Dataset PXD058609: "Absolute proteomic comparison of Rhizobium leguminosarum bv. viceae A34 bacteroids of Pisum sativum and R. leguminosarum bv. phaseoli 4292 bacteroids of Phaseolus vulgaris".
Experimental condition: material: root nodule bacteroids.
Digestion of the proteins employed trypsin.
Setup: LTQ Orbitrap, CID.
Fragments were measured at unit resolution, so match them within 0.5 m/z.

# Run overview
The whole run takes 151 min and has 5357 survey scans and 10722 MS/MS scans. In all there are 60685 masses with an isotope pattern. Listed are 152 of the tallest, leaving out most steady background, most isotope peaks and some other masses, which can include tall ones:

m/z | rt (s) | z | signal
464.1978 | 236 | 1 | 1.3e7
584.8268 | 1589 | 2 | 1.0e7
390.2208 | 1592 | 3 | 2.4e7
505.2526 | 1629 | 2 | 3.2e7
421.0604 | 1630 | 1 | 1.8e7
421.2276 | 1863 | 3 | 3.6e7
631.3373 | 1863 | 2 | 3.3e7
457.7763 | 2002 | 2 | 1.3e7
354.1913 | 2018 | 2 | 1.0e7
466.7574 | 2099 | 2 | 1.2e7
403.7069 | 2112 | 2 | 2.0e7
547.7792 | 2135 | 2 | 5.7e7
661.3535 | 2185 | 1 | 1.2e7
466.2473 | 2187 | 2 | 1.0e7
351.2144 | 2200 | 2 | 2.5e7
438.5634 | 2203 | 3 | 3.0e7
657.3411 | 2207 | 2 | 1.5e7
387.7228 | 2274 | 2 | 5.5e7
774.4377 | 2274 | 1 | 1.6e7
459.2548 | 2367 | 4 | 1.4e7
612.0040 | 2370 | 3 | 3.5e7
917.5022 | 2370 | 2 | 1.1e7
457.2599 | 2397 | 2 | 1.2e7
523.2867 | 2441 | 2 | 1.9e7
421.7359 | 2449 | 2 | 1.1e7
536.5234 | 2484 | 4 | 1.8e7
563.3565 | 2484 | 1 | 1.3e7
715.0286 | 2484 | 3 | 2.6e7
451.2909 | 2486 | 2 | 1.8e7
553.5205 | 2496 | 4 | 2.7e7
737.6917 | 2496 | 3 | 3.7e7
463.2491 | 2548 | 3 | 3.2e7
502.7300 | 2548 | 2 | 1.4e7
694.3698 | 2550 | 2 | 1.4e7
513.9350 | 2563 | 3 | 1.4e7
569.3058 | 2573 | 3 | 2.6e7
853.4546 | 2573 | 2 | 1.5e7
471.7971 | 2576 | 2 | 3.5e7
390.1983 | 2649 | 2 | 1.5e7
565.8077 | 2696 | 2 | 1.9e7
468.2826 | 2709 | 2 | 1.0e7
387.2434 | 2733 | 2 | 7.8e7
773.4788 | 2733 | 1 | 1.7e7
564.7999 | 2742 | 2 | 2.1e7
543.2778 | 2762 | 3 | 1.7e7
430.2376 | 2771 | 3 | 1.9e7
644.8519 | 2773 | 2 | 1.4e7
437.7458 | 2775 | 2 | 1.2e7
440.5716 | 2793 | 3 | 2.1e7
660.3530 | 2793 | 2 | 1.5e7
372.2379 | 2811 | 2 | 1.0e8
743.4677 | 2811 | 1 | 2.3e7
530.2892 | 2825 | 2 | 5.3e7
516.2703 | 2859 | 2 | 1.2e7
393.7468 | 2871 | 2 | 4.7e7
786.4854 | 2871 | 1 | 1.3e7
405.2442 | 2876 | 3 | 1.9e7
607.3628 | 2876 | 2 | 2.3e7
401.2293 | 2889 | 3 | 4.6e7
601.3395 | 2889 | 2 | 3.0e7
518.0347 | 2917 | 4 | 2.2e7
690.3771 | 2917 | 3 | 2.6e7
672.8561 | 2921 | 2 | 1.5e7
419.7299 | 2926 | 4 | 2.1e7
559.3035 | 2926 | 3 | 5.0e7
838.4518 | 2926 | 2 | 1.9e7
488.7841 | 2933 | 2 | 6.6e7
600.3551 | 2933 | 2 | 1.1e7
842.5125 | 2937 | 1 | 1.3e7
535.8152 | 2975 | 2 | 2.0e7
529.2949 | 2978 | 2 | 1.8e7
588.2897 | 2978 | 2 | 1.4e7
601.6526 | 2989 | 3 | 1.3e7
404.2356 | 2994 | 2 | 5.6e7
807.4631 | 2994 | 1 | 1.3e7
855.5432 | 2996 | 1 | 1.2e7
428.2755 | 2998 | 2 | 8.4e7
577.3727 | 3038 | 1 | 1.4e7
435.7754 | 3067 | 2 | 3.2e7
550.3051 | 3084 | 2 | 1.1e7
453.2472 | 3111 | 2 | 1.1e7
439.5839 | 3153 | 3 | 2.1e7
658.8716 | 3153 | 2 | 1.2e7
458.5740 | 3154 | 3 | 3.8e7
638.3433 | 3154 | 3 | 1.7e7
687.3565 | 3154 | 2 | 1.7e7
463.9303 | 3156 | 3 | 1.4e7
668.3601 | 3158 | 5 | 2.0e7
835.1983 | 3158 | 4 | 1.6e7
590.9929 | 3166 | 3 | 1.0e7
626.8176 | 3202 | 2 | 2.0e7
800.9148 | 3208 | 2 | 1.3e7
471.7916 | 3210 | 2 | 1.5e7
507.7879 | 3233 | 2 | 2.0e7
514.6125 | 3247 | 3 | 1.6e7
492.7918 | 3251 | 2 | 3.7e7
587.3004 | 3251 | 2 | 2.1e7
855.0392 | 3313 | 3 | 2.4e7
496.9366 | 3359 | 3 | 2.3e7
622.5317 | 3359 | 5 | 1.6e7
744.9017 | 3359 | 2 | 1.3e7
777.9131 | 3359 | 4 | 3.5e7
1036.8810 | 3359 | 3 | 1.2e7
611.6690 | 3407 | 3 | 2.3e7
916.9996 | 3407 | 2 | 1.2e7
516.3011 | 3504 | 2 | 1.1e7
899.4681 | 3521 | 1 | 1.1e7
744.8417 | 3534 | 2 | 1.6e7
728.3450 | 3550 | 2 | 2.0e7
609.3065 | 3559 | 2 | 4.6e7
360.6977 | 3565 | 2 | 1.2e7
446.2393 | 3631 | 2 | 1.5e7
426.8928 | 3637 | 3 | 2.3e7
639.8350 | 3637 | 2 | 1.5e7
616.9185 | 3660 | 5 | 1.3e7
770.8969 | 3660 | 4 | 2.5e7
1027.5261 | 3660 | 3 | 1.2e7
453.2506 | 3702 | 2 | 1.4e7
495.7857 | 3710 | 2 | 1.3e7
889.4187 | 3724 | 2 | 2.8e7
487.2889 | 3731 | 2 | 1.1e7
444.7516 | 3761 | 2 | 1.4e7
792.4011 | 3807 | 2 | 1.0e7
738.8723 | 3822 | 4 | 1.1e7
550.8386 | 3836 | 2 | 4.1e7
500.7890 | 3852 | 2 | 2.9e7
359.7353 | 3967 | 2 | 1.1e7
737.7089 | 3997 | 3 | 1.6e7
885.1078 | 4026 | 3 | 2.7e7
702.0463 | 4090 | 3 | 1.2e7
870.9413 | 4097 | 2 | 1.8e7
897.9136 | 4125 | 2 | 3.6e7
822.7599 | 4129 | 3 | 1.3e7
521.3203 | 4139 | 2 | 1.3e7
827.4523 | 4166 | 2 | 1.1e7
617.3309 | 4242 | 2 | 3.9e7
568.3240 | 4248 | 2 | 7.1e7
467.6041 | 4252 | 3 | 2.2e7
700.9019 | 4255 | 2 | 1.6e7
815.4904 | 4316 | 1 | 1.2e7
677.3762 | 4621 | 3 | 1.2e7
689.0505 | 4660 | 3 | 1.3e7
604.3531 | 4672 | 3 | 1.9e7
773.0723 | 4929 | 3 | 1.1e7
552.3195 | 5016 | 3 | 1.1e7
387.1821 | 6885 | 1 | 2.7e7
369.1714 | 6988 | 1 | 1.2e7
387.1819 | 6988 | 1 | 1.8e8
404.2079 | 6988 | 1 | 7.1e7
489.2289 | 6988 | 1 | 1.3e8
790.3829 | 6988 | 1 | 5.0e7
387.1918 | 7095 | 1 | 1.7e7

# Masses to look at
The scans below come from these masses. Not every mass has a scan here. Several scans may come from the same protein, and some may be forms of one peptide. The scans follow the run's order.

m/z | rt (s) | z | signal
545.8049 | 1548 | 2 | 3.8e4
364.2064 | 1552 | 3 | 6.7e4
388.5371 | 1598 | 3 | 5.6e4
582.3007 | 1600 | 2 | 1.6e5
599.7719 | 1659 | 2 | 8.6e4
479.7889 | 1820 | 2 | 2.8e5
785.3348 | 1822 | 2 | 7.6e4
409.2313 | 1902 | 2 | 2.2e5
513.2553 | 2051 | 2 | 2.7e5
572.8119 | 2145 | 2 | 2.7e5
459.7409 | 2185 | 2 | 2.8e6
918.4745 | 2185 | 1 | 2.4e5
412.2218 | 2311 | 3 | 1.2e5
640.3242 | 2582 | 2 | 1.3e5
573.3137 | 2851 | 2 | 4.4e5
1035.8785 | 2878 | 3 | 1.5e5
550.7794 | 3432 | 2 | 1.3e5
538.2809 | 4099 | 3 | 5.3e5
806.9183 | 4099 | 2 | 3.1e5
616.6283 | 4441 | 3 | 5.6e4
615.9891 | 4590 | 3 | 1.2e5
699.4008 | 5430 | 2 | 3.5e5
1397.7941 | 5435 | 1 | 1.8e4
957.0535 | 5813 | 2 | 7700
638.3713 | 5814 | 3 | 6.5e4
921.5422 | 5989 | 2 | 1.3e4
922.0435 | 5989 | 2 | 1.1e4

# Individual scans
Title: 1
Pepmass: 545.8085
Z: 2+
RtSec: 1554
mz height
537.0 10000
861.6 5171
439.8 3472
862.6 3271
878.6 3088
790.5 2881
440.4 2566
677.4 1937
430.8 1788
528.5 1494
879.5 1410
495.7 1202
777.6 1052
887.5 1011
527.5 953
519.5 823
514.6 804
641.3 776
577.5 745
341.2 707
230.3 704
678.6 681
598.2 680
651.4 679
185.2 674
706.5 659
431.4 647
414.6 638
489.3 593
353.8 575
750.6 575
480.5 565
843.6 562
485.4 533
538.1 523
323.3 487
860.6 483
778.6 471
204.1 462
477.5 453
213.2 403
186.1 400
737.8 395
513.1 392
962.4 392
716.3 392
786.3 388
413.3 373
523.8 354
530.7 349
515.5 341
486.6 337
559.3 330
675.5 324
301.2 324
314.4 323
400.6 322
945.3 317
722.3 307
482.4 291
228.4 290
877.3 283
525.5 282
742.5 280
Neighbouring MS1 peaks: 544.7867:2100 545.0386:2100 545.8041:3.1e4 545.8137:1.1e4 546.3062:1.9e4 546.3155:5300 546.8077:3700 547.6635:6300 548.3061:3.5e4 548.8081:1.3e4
What it could be:
1) LVTAEHVHGK - 0.95
Protein: Pyrimidine-specific ribonucleoside hydrolase RihA (rihA, A0A2K9YWT0)
Interpreted peaks:
185.2,a2
213.2,b2
314.4,b3
323.3,y3-18
430.8,y8-18^2
439.8,y8^2
440.4,y4
514.6,b5
515.5,b5+i
537.0,prec-18^2
577.5,y5
651.4,b6
706.5,y6
750.6,b7
777.6,y7
778.6,y7+i
860.6,y8-18
861.6,y8-17
862.6,y8-17+i
878.6,y8
879.5,y8+i
887.5,b8

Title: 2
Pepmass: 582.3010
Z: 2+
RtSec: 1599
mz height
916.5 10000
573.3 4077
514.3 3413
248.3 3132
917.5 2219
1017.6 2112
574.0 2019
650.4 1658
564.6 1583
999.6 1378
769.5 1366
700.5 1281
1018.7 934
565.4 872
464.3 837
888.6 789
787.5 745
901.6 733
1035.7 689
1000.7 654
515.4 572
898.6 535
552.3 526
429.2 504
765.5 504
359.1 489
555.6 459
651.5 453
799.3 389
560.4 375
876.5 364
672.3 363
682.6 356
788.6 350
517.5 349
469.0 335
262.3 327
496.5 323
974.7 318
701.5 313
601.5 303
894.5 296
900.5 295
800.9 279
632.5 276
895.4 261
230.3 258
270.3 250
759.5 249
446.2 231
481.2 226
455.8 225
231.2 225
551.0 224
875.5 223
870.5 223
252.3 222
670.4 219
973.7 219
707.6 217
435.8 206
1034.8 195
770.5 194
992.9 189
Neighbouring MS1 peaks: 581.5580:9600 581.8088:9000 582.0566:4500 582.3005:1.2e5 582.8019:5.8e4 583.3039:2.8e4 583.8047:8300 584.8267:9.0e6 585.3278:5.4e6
What it could be:
1) LREDSVSETK - 0.99
Protein: aldehyde dehydrogenase (NAD(+)) (GUK36_21945, A0A6P0DJF5)
Interpreted peaks:
230.3,y2-18
248.3,y2
252.3,b2-18
270.3,b2
464.3,y4
514.3,b4
515.4,b4+i
573.3,prec-18^2
632.5,y6-18
650.4,y6
651.5,y6+i
700.5,b6
701.5,b6+i
759.5,a7
765.5,y7
769.5,b7-18
787.5,b7
788.6,b7+i
876.5,y8-18
894.5,y8
898.6,b8-18
916.5,b8
917.5,b8+i
999.6,b9-18
1017.6,b9
1018.7,b9+i

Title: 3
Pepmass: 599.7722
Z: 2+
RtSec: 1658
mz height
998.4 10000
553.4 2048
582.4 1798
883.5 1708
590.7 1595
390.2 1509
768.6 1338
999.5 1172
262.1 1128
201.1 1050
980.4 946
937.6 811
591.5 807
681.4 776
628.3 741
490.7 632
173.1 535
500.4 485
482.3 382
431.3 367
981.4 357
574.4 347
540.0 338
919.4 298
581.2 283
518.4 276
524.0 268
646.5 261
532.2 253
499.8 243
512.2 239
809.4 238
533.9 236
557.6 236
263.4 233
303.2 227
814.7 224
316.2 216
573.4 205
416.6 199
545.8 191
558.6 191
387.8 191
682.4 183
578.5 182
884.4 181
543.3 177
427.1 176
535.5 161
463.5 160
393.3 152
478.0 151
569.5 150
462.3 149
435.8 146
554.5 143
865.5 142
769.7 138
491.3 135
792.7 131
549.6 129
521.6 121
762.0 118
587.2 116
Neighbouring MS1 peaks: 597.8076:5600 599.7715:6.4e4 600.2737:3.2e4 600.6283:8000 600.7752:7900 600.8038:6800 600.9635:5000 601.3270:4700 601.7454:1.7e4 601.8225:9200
What it could be:
1) TVDDSQYQSR - 0.99
Protein: ABC transporter substrate-binding protein (ELI19_09675, A0ABD7PQQ3)
Interpreted peaks:
173.1,a2
201.1,b2
262.1,y2
316.2,b3
390.2,y3
431.3,b4
499.8,y8^2
518.4,b5
553.4,y4
554.5,y4+i
590.7,prec-18^2
628.3,b6-18
646.5,b6
681.4,y5
682.4,y5+i
768.6,y6
769.7,y6+i
809.4,b7
883.5,y7
884.4,y7+i
919.4,b8-18
937.6,b8
980.4,y8-18
998.4,y8
999.5,y8+i

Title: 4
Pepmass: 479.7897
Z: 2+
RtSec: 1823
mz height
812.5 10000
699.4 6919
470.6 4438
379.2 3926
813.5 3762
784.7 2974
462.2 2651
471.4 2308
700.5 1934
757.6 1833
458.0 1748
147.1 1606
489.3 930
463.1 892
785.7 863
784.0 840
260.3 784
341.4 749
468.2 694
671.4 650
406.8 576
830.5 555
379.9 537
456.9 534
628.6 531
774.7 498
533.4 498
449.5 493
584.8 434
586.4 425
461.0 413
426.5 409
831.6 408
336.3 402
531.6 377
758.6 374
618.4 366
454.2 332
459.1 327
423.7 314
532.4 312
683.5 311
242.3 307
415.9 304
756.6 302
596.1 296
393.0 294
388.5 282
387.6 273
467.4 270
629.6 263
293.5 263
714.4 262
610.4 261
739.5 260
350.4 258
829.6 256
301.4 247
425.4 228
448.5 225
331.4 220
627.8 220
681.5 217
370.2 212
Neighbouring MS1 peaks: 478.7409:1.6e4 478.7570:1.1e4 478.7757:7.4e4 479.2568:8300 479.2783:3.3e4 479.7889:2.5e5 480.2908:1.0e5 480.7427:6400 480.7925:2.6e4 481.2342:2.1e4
What it could be:
1) AIRETGAIK - 0.50
2) AIRETGALK - 0.50
I/L variants: identical fragment masses.
Protein: Phosphoribosylformylglycinamidine cyclo-ligase (purM, Q9XAT2)
Interpreted peaks for the first candidate:
147.1,y1
242.3,y2-18
260.3,y2
331.4,y3
341.4,b3
470.6,prec-18^2
489.3,y5
610.4,b6-18
618.4,y6
681.5,b7-18
699.4,b7
700.5,b7+i
756.6,y7-18
757.6,y7-17
758.6,y7-17+i
812.5,b8
813.5,b8+i

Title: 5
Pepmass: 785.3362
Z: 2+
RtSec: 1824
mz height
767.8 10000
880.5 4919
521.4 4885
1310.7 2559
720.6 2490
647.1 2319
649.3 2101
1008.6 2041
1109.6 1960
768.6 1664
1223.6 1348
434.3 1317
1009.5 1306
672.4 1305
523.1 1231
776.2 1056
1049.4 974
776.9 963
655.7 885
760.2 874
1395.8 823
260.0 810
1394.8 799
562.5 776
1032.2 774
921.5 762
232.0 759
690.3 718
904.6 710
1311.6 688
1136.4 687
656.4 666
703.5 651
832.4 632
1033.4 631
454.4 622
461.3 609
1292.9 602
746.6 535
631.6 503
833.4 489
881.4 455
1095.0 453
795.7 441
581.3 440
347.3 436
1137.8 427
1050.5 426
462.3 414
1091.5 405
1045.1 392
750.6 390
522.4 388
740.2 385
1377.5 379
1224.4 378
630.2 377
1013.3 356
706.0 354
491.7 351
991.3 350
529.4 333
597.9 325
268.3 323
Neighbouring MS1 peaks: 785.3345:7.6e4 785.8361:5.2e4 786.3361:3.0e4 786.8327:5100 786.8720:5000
What it could be:
1) C(cam)VSNTQC(cam)AQSC(cam)VR - 0.99
Protein: Knottin scorpion toxin-like domain-containing protein (PHAVU_008G145000g, V7B7J2, Phaseolus vulgaris)
Interpreted peaks:
260.0,b2
347.3,b3
434.3,y3
461.3,b4
521.4,y4
522.4,y4+i
562.5,b5
647.1,y11-18^2
649.3,y5
655.7,y11^2
672.4,b6-18
690.3,b6
703.5,y6-17
720.6,y6
776.2,prec-18^2
832.4,b7-18
880.5,y7
881.4,y7+i
921.5,b8
1008.6,y8
1009.5,y8+i
1049.4,b9
1050.5,b9+i
1091.5,y9-18
1109.6,y9
1136.4,b10
1223.6,y10
1224.4,y10+i
1310.7,y11
1311.6,y11+i
1377.5,b12-18
1395.8,b12

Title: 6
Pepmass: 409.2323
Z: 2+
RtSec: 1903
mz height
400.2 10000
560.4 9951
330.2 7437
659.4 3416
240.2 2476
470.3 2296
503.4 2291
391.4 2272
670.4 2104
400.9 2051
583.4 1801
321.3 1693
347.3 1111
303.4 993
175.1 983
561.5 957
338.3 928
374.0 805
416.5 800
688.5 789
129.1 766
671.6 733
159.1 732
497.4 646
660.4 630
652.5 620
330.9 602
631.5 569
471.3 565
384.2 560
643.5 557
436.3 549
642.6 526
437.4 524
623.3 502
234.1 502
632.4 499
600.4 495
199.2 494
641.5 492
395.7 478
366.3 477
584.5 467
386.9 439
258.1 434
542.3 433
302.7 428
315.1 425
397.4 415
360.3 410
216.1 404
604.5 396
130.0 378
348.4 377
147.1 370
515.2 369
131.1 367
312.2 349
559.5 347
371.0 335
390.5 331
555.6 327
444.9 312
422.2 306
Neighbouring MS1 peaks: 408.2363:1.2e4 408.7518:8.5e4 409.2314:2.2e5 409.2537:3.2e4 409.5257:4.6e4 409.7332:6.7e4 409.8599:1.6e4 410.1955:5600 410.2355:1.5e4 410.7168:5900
What it could be:
1) ASVGSIQR - 0.98
Protein: Helicase HerA-like C-terminal domain-containing protein (GGI64_006182, A0A7Z0E650)
Interpreted peaks:
159.1,b2
175.1,y1
240.2,b3-18
258.1,b3
303.4,y2
315.1,b4
321.3,y6-18^2
330.2,y6^2
374.0,y7^2
384.2,b5-18
400.2,prec-18^2
416.5,y3
497.4,b6-18
503.4,y4
515.2,b6
542.3,y5-18
560.4,y5
561.5,y5+i
641.5,y6-18
643.5,b7
659.4,y6
660.4,y6+i

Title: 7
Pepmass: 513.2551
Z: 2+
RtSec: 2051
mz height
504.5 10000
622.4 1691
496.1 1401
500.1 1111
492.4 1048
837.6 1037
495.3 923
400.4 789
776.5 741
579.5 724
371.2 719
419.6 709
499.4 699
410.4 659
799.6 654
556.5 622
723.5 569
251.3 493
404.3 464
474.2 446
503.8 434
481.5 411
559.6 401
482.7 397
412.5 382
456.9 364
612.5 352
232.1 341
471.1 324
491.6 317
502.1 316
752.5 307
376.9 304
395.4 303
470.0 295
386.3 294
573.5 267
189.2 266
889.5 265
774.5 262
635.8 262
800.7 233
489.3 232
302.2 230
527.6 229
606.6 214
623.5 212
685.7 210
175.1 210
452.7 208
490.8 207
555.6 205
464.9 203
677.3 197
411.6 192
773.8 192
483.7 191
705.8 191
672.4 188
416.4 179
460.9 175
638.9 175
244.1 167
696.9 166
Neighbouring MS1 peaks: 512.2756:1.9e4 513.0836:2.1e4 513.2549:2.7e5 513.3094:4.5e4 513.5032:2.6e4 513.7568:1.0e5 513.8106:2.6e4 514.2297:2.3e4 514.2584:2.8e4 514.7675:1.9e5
What it could be:
1) STNTINYGR - 0.99
Protein: aldehyde dehydrogenase (NAD(+)) (GUK36_21945, A0A6P0DJF5)
Interpreted peaks:
175.1,y1
189.2,b2
232.1,y2
386.3,b4-18
395.4,y3
404.3,b4
492.4,y4-17
499.4,b5-18
504.5,prec-18^2
622.4,y5
623.5,y5+i
723.5,y6
776.5,b7-18
837.6,y7

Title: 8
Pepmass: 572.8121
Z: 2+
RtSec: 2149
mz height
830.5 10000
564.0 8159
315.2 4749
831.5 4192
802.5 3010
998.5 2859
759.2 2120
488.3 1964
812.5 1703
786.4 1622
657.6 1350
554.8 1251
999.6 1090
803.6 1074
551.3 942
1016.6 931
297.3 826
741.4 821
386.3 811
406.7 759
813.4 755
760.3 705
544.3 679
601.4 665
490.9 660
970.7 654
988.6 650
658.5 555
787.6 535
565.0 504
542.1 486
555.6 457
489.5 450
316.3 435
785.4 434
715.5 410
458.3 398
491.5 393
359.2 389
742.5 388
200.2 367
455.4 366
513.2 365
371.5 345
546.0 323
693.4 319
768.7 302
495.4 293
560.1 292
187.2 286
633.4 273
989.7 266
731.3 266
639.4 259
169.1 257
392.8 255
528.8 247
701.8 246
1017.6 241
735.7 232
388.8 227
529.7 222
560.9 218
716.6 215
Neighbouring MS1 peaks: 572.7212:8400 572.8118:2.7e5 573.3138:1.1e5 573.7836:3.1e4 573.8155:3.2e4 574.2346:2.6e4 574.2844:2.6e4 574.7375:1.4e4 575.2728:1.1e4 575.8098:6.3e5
What it could be:
1) RMAEIGTAPAK - 0.99
Protein: Pyrimidine-specific ribonucleoside hydrolase RihA (rihA, A0A2K9YWT0)
Interpreted peaks:
200.2,y2-18
297.3,y3-18
315.2,y3
359.2,b3
386.3,y4
488.3,b4
489.5,b4+i
544.3,y6
564.0,prec-18^2
601.4,b5
639.4,y7-18
657.6,y7
741.4,b7-18
786.4,y8
787.6,y8+i
802.5,a8
812.5,b8-18
830.5,b8
831.5,b8+i
988.6,y10
989.7,y10+i
998.5,b10
999.6,b10+i

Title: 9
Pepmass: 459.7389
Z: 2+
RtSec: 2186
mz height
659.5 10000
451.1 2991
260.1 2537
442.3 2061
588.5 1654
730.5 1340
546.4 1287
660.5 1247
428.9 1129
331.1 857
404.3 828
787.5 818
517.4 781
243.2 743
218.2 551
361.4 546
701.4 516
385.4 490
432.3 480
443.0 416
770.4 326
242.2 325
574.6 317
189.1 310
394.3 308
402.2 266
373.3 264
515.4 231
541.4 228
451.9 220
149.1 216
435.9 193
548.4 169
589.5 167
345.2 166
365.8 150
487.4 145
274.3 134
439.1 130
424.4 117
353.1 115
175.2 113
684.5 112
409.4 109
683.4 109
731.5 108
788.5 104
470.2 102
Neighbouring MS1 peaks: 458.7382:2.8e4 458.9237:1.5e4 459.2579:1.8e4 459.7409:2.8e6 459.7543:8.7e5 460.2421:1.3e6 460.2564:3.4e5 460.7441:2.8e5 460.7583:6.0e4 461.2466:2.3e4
What it could be:
1) MQAALGEAK - 0.98
Protein: aldehyde dehydrogenase (NAD(+)) (GUK36_21945, A0A6P0DJF5)
Interpreted peaks:
218.2,y2
242.2,b2-18
243.2,b2-17
260.1,b2
331.1,b3
394.3,y8^2
402.2,b4
404.3,y4
451.1,prec-18^2
515.4,b5
517.4,y5
588.5,y6
589.5,y6+i
659.5,y7
660.5,y7+i
701.4,b7
787.5,y8
788.5,y8+i

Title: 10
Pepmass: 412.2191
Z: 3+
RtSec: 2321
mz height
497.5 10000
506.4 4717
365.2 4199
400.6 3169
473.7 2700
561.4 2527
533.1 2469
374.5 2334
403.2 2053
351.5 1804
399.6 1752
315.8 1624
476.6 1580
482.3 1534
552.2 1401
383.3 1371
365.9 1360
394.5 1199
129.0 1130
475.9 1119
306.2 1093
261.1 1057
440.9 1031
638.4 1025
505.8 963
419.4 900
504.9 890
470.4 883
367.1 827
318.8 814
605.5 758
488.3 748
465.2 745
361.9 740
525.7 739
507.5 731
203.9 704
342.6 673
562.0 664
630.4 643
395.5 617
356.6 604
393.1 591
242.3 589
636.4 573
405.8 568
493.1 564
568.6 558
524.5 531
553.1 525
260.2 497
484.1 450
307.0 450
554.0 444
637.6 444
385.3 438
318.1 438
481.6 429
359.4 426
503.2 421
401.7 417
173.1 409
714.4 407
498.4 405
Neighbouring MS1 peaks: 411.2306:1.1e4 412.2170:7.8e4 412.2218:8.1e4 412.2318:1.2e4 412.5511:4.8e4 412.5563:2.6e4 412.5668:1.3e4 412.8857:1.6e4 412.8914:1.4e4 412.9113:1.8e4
What it could be:
1) LKLDEDDMKK - 0.80
2) something unlisted - 0.20
Protein: Aldo/keto reductase (EHI47_21975, A0A444HU05), if the peptide is right
Interpreted peaks:
242.3,b2
318.8,y5^2
383.3,y6^2
440.9,y7^2
470.4,b4
497.5,y8^2
561.4,y9^2
636.4,y5
714.4,b6

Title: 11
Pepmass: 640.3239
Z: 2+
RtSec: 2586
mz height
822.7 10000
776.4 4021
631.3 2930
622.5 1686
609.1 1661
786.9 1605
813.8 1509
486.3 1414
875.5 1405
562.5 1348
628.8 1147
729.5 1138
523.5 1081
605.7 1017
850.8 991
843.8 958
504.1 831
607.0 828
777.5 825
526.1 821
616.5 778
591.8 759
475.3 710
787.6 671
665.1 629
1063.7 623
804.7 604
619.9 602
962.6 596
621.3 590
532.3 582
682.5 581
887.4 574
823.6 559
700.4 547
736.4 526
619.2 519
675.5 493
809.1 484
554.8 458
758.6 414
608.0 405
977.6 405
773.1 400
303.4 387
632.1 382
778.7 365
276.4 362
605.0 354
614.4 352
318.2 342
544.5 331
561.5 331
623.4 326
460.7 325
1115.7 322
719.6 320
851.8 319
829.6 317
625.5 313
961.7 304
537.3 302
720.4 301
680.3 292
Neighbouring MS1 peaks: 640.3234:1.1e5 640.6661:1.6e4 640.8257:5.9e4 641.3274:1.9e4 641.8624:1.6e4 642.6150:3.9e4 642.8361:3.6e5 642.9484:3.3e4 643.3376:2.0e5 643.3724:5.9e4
What it could be:
1) TDTSVTLSDAAAK - 0.99
Protein: Heme biosynthesis protein HemY (erpA, A0A179B978)
Interpreted peaks:
318.2,b3
475.3,y5
486.3,b5-18
504.1,b5
523.5,y11-18^2
562.5,y6
631.3,prec-18^2
675.5,y7
700.4,b7-18
776.4,y8
777.5,y8+i
875.5,y9
962.6,y10
1063.7,y11
1115.7,b12-18

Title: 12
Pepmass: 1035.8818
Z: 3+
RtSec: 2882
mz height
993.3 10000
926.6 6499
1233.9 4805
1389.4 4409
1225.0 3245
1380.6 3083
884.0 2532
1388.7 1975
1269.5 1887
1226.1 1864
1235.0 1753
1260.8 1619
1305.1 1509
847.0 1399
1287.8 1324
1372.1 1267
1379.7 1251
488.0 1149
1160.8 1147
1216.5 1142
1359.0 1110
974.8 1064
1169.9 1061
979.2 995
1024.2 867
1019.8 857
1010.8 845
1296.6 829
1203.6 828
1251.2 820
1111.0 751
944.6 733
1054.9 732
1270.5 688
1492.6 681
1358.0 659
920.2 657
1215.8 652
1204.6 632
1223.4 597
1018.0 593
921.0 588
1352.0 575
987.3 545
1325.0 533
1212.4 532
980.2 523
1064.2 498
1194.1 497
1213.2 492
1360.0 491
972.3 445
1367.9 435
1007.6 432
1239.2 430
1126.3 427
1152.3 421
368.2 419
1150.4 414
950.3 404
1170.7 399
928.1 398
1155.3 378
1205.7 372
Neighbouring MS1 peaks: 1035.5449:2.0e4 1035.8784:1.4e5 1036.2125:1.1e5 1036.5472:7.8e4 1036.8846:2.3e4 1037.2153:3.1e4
What it could be: unknown

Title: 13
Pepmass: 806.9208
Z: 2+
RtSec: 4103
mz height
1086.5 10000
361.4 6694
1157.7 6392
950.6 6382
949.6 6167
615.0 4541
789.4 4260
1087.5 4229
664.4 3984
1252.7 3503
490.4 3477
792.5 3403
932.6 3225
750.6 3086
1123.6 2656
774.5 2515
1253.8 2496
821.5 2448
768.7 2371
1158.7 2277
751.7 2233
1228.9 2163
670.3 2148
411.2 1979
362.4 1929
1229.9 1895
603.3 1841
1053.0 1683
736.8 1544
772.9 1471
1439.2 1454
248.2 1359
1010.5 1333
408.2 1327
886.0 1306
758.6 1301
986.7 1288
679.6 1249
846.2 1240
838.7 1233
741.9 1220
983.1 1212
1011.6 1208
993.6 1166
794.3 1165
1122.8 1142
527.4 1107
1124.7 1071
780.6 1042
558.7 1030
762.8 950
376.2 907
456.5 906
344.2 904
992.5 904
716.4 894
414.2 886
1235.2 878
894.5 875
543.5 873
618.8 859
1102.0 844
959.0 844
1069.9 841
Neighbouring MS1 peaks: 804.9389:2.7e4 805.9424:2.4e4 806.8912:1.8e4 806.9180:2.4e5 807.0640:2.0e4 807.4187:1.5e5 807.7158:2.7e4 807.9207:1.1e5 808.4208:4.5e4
What it could be:
1) AAIEAAHQAFLEWR - 0.99
Protein: aldehyde dehydrogenase (NAD(+)) (GUK36_21945, A0A6P0DJF5)
Interpreted peaks:
344.2,y2-17
361.4,y2
362.4,y2+i
456.5,b5
490.4,y3
527.4,b6
603.3,y4
615.0,y10^2
664.4,b7
679.6,y11^2
750.6,y5
774.5,b8-18
792.5,b8
821.5,y6
949.6,y7
992.5,b10-18
993.6,b10-17
1010.5,b10
1086.5,y8
1087.5,y8+i
1123.6,b11
1124.7,b11+i
1157.7,y9
1158.7,y9+i
1228.9,y10
1229.9,y10+i
1252.7,b12
1253.8,b12+i

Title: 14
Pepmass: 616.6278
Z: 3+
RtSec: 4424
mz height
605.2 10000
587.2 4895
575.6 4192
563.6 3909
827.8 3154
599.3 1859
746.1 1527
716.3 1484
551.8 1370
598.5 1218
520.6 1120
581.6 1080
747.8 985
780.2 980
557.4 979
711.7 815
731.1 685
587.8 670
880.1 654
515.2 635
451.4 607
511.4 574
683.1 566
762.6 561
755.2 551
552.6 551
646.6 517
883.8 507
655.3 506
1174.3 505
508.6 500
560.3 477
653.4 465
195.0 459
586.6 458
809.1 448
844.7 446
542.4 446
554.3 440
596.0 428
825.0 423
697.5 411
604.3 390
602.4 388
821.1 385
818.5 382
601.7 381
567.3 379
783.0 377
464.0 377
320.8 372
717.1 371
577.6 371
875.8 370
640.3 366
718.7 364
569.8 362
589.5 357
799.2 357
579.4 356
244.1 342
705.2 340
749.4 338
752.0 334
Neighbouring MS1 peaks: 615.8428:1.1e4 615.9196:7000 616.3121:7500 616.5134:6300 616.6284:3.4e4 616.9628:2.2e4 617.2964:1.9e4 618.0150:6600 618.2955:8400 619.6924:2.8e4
What it could be:
1) GHGVWHFDQMLLHEAA - 0.90
Protein: Ferritin (PHAVU_008G221200g, V7BBA0, Phaseolus vulgaris)
Interpreted peaks:
195.0,b2
520.6,b13^3
557.4,b14-18^3
563.6,b14^3
587.2,b15^3
587.8,y10^2
598.5,b10^2
653.4,y6
711.7,b12^2
749.4,y12^2
780.2,b13^2
799.2,y13^2
827.8,y14^2
880.1,b15^2

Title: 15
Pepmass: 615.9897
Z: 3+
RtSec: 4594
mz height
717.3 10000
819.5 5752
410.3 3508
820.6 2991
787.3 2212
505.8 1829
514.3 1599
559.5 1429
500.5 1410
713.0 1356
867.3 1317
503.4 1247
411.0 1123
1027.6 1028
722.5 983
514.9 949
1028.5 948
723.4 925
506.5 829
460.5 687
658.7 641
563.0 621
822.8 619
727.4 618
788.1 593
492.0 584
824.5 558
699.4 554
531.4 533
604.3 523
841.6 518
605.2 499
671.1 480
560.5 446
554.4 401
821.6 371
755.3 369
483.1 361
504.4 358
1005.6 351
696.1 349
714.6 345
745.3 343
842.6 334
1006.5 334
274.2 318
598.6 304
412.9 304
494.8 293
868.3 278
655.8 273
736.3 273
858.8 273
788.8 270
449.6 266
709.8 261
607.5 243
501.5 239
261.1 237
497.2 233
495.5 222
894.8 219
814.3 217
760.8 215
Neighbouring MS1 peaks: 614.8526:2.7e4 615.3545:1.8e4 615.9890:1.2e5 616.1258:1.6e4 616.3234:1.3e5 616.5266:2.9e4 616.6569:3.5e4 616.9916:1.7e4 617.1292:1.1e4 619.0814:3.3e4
What it could be:
1) LC(cam)KEPVNWPYVVWR - 0.99
Protein: Uncharacterized protein (GGE66_006773, A0A7W6YVR2)
Interpreted peaks:
274.2,b2
410.3,y6^2
503.4,y7^2
514.3,b8^2 or b4-17
531.4,b4
559.5,y4
563.0,b9^2
722.5,y5
727.4,b6
787.3,y12^2
819.5,y6
820.6,y6+i
867.3,y13^2
1005.6,y7
1027.6,b8

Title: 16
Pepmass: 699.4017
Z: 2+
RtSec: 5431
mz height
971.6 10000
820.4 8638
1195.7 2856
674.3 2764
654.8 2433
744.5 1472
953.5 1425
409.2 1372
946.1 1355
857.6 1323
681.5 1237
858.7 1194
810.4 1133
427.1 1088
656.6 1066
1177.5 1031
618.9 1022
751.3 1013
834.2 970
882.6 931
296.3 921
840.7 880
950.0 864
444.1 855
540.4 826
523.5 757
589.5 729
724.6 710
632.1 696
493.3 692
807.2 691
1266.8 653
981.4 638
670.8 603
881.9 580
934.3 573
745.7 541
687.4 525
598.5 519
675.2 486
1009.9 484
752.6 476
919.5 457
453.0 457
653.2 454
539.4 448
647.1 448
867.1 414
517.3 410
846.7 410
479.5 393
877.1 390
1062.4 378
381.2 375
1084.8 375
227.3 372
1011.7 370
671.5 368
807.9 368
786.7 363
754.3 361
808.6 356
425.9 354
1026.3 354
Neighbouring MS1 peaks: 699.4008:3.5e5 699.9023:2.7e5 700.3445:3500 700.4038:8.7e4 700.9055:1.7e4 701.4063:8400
What it could be:
1) LLSIPTVNDLELA - 0.90
Protein: Uncharacterized protein (GGE66_006773, A0A7W6YVR2)
Interpreted peaks:
227.3,b2
296.3,b3-18
409.2,b4-18
674.3,y6
675.2,y6+i
724.6,b7
820.4,b8-18
953.5,b9
971.6,y9
1195.7,b11
1266.8,y12-18

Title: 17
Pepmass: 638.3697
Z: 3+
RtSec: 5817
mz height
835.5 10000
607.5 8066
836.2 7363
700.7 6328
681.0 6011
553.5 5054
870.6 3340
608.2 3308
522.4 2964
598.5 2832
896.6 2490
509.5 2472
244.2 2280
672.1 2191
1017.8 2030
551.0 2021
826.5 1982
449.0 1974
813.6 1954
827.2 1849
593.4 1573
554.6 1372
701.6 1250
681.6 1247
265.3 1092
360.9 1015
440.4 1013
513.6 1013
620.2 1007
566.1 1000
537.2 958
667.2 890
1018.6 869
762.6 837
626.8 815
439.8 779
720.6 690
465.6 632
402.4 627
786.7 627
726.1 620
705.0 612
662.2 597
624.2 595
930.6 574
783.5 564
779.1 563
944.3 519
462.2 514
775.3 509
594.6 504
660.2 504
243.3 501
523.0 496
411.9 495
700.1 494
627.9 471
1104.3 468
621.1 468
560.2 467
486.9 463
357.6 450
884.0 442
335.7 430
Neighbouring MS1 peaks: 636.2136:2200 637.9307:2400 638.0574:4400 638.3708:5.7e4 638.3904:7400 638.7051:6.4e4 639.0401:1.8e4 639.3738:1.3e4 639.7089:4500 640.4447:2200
What it could be:
1) ADRETPLIFGLFPVLPK - 0.99
Protein: ABC transporter substrate-binding protein (ELI19_09675, A0ABD7PQQ3)
Interpreted peaks:
244.2,y2
335.7,b6^2
449.0,b8^2
509.5,y9^2
513.6,b9-18^2
522.4,b9^2
551.0,b10^2
553.5,y5
554.6,y5+i
566.1,y10^2
598.5,b11-18^2
607.5,b11^2
672.1,b12-18^2
681.0,b12^2
700.7,y6
701.6,y6+i
779.1,b14^2
783.5,b7
813.6,y7
826.5,b15-18^2
835.5,b15^2
870.6,y8
884.0,b16^2
896.6,b8
1017.8,y9
1018.6,y9+i

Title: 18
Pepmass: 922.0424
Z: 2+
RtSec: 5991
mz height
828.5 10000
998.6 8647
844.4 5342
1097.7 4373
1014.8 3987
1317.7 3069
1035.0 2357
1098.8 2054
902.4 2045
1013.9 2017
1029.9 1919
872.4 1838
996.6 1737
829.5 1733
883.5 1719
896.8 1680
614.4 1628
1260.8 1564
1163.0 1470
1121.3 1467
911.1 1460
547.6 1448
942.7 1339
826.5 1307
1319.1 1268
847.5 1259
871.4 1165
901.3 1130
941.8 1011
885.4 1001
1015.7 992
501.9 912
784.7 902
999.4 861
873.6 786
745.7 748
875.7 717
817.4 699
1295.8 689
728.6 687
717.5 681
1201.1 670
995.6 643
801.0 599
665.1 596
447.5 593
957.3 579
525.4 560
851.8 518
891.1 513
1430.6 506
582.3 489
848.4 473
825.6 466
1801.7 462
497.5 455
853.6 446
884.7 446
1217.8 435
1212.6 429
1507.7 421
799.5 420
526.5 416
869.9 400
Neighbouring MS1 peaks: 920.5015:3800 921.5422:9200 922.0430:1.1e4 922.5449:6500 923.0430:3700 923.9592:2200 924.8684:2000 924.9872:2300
What it could be:
1) AGIIGLGYVGLPLAMAVAR via the M+1 peak - 0.99
Protein: UDP-N-acetyl-D-glucosamine 6-dehydrogenase (wbpA, A0A2K9ZEE4)
Interpreted peaks:
497.5,a6
525.4,b6
547.6,y5
582.3,b7
717.5,a8
745.7,b8
801.0,y16^2
826.5,b9-18
828.5,y8
829.5,y8+i
844.4,b9
883.5,b10-18
884.7,b10-18+i
901.3,b10
941.8,y9
996.6,b11-18
998.6,y10
999.4,y10+i
1014.8,b11
1015.7,b11+i
1097.7,y11
1098.8,y11+i
1260.8,y12
1295.8,b14
1317.7,y13
1430.6,y14

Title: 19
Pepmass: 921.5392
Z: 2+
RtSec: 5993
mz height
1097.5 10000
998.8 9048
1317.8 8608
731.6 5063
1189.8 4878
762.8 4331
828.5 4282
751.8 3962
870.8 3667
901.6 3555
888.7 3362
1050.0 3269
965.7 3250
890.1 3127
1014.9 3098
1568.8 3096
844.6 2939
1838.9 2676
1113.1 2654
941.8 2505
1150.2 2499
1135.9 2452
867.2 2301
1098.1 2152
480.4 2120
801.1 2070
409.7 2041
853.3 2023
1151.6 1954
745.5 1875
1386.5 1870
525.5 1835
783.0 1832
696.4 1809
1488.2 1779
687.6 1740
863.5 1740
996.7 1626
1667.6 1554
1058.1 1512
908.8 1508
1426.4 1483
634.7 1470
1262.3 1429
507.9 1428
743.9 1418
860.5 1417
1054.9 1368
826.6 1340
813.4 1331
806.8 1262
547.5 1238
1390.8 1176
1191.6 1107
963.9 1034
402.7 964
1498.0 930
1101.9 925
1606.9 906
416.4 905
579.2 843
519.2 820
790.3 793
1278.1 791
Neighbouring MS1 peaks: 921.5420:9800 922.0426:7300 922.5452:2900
What it could be:
1) AGIIGLGYVGLPLAMAVAR - 0.99
Protein: UDP-N-acetyl-D-glucosamine 6-dehydrogenase (wbpA, A0A2K9ZEE4)
Interpreted peaks:
416.4,y4
525.5,b6
547.5,y5
731.6,y7
745.5,b8
801.1,y16^2
826.6,b9-18
828.5,y8
844.6,b9
901.6,b10
941.8,y9
996.7,b11-18
998.8,y10
1014.9,b11
1097.5,y11
1278.1,b14-18
1317.8,y13
1498.0,b16

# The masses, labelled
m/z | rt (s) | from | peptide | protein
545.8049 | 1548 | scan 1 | LVTAEHVHGK | rihA
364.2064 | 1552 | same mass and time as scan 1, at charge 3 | LVTAEHVHGK | rihA
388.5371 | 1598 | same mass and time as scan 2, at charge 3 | LREDSVSETK | aldehyde dehydrogenase (NAD(+)) (A0A6P0DJF5)
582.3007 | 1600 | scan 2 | LREDSVSETK | aldehyde dehydrogenase (NAD(+)) (A0A6P0DJF5)
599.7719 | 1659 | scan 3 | TVDDSQYQSR | ABC transporter substrate-binding protein (A0ABD7PQQ3)
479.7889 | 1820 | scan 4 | AIRETGAIK (I or L uncertain) | purM
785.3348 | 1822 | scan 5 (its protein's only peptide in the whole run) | C(cam)VSNTQC(cam)AQSC(cam)VR | Knottin scorpion toxin-like domain-containing protein (V7B7J2) (rests on one peptide)
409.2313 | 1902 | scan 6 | ASVGSIQR | Helicase HerA-like C-terminal domain-containing protein (A0A7Z0E650)
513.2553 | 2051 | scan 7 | STNTINYGR | aldehyde dehydrogenase (NAD(+)) (A0A6P0DJF5)
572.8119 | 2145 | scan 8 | RMAEIGTAPAK | rihA
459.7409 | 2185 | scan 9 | MQAALGEAK | aldehyde dehydrogenase (NAD(+)) (A0A6P0DJF5)
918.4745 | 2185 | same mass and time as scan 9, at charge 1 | MQAALGEAK | aldehyde dehydrogenase (NAD(+)) (A0A6P0DJF5)
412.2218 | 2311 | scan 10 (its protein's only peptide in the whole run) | LKLDEDDMKK (uncertain) | Aldo/keto reductase (A0A444HU05), if the peptide is right (rests on one peptide)
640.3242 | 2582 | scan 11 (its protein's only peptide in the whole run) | TDTSVTLSDAAAK | erpA (rests on one peptide)
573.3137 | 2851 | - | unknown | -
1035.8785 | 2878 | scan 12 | unknown | -
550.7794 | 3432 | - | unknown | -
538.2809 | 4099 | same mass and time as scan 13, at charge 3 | AAIEAAHQAFLEWR | aldehyde dehydrogenase (NAD(+)) (A0A6P0DJF5)
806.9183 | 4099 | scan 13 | AAIEAAHQAFLEWR | aldehyde dehydrogenase (NAD(+)) (A0A6P0DJF5)
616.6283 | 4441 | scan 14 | GHGVWHFDQMLLHEAA | Ferritin (V7BBA0)
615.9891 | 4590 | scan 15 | LC(cam)KEPVNWPYVVWR | Uncharacterized protein (A0A7W6YVR2)
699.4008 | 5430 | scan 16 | LLSIPTVNDLELA | Uncharacterized protein (A0A7W6YVR2)
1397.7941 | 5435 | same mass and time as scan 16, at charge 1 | LLSIPTVNDLELA | Uncharacterized protein (A0A7W6YVR2)
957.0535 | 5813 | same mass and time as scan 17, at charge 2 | ADRETPLIFGLFPVLPK | ABC transporter substrate-binding protein (A0ABD7PQQ3)
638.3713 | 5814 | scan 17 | ADRETPLIFGLFPVLPK | ABC transporter substrate-binding protein (A0ABD7PQQ3)
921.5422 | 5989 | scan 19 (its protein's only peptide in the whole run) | AGIIGLGYVGLPLAMAVAR | wbpA (rests on one peptide)
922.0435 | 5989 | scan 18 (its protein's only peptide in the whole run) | AGIIGLGYVGLPLAMAVAR via the M+1 peak | wbpA (rests on one peptide)

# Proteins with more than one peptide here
- Scans 1 and 8: 2 peptides of Pyrimidine-specific ribonucleoside hydrolase RihA (rihA, A0A2K9YWT0). These scans cover residues 92-101 and 223-233 of its 328 residues.
- Scans 2, 7, 9 and 13: 4 peptides of aldehyde dehydrogenase (NAD(+)) (GUK36_21945, A0A6P0DJF5). These scans cover residues 45-68, 351-359 and 491-499 of its 512 residues.
- Scans 3 and 17: 2 peptides of ABC transporter substrate-binding protein (ELI19_09675, A0ABD7PQQ3). These scans cover residues 187-203 and 476-485 of its 605 residues.
- Scans 15 and 16: 2 peptides of Uncharacterized protein (GGE66_006773, A0A7W6YVR2). These scans cover residues 30-43 and 359-371 of its 371 residues.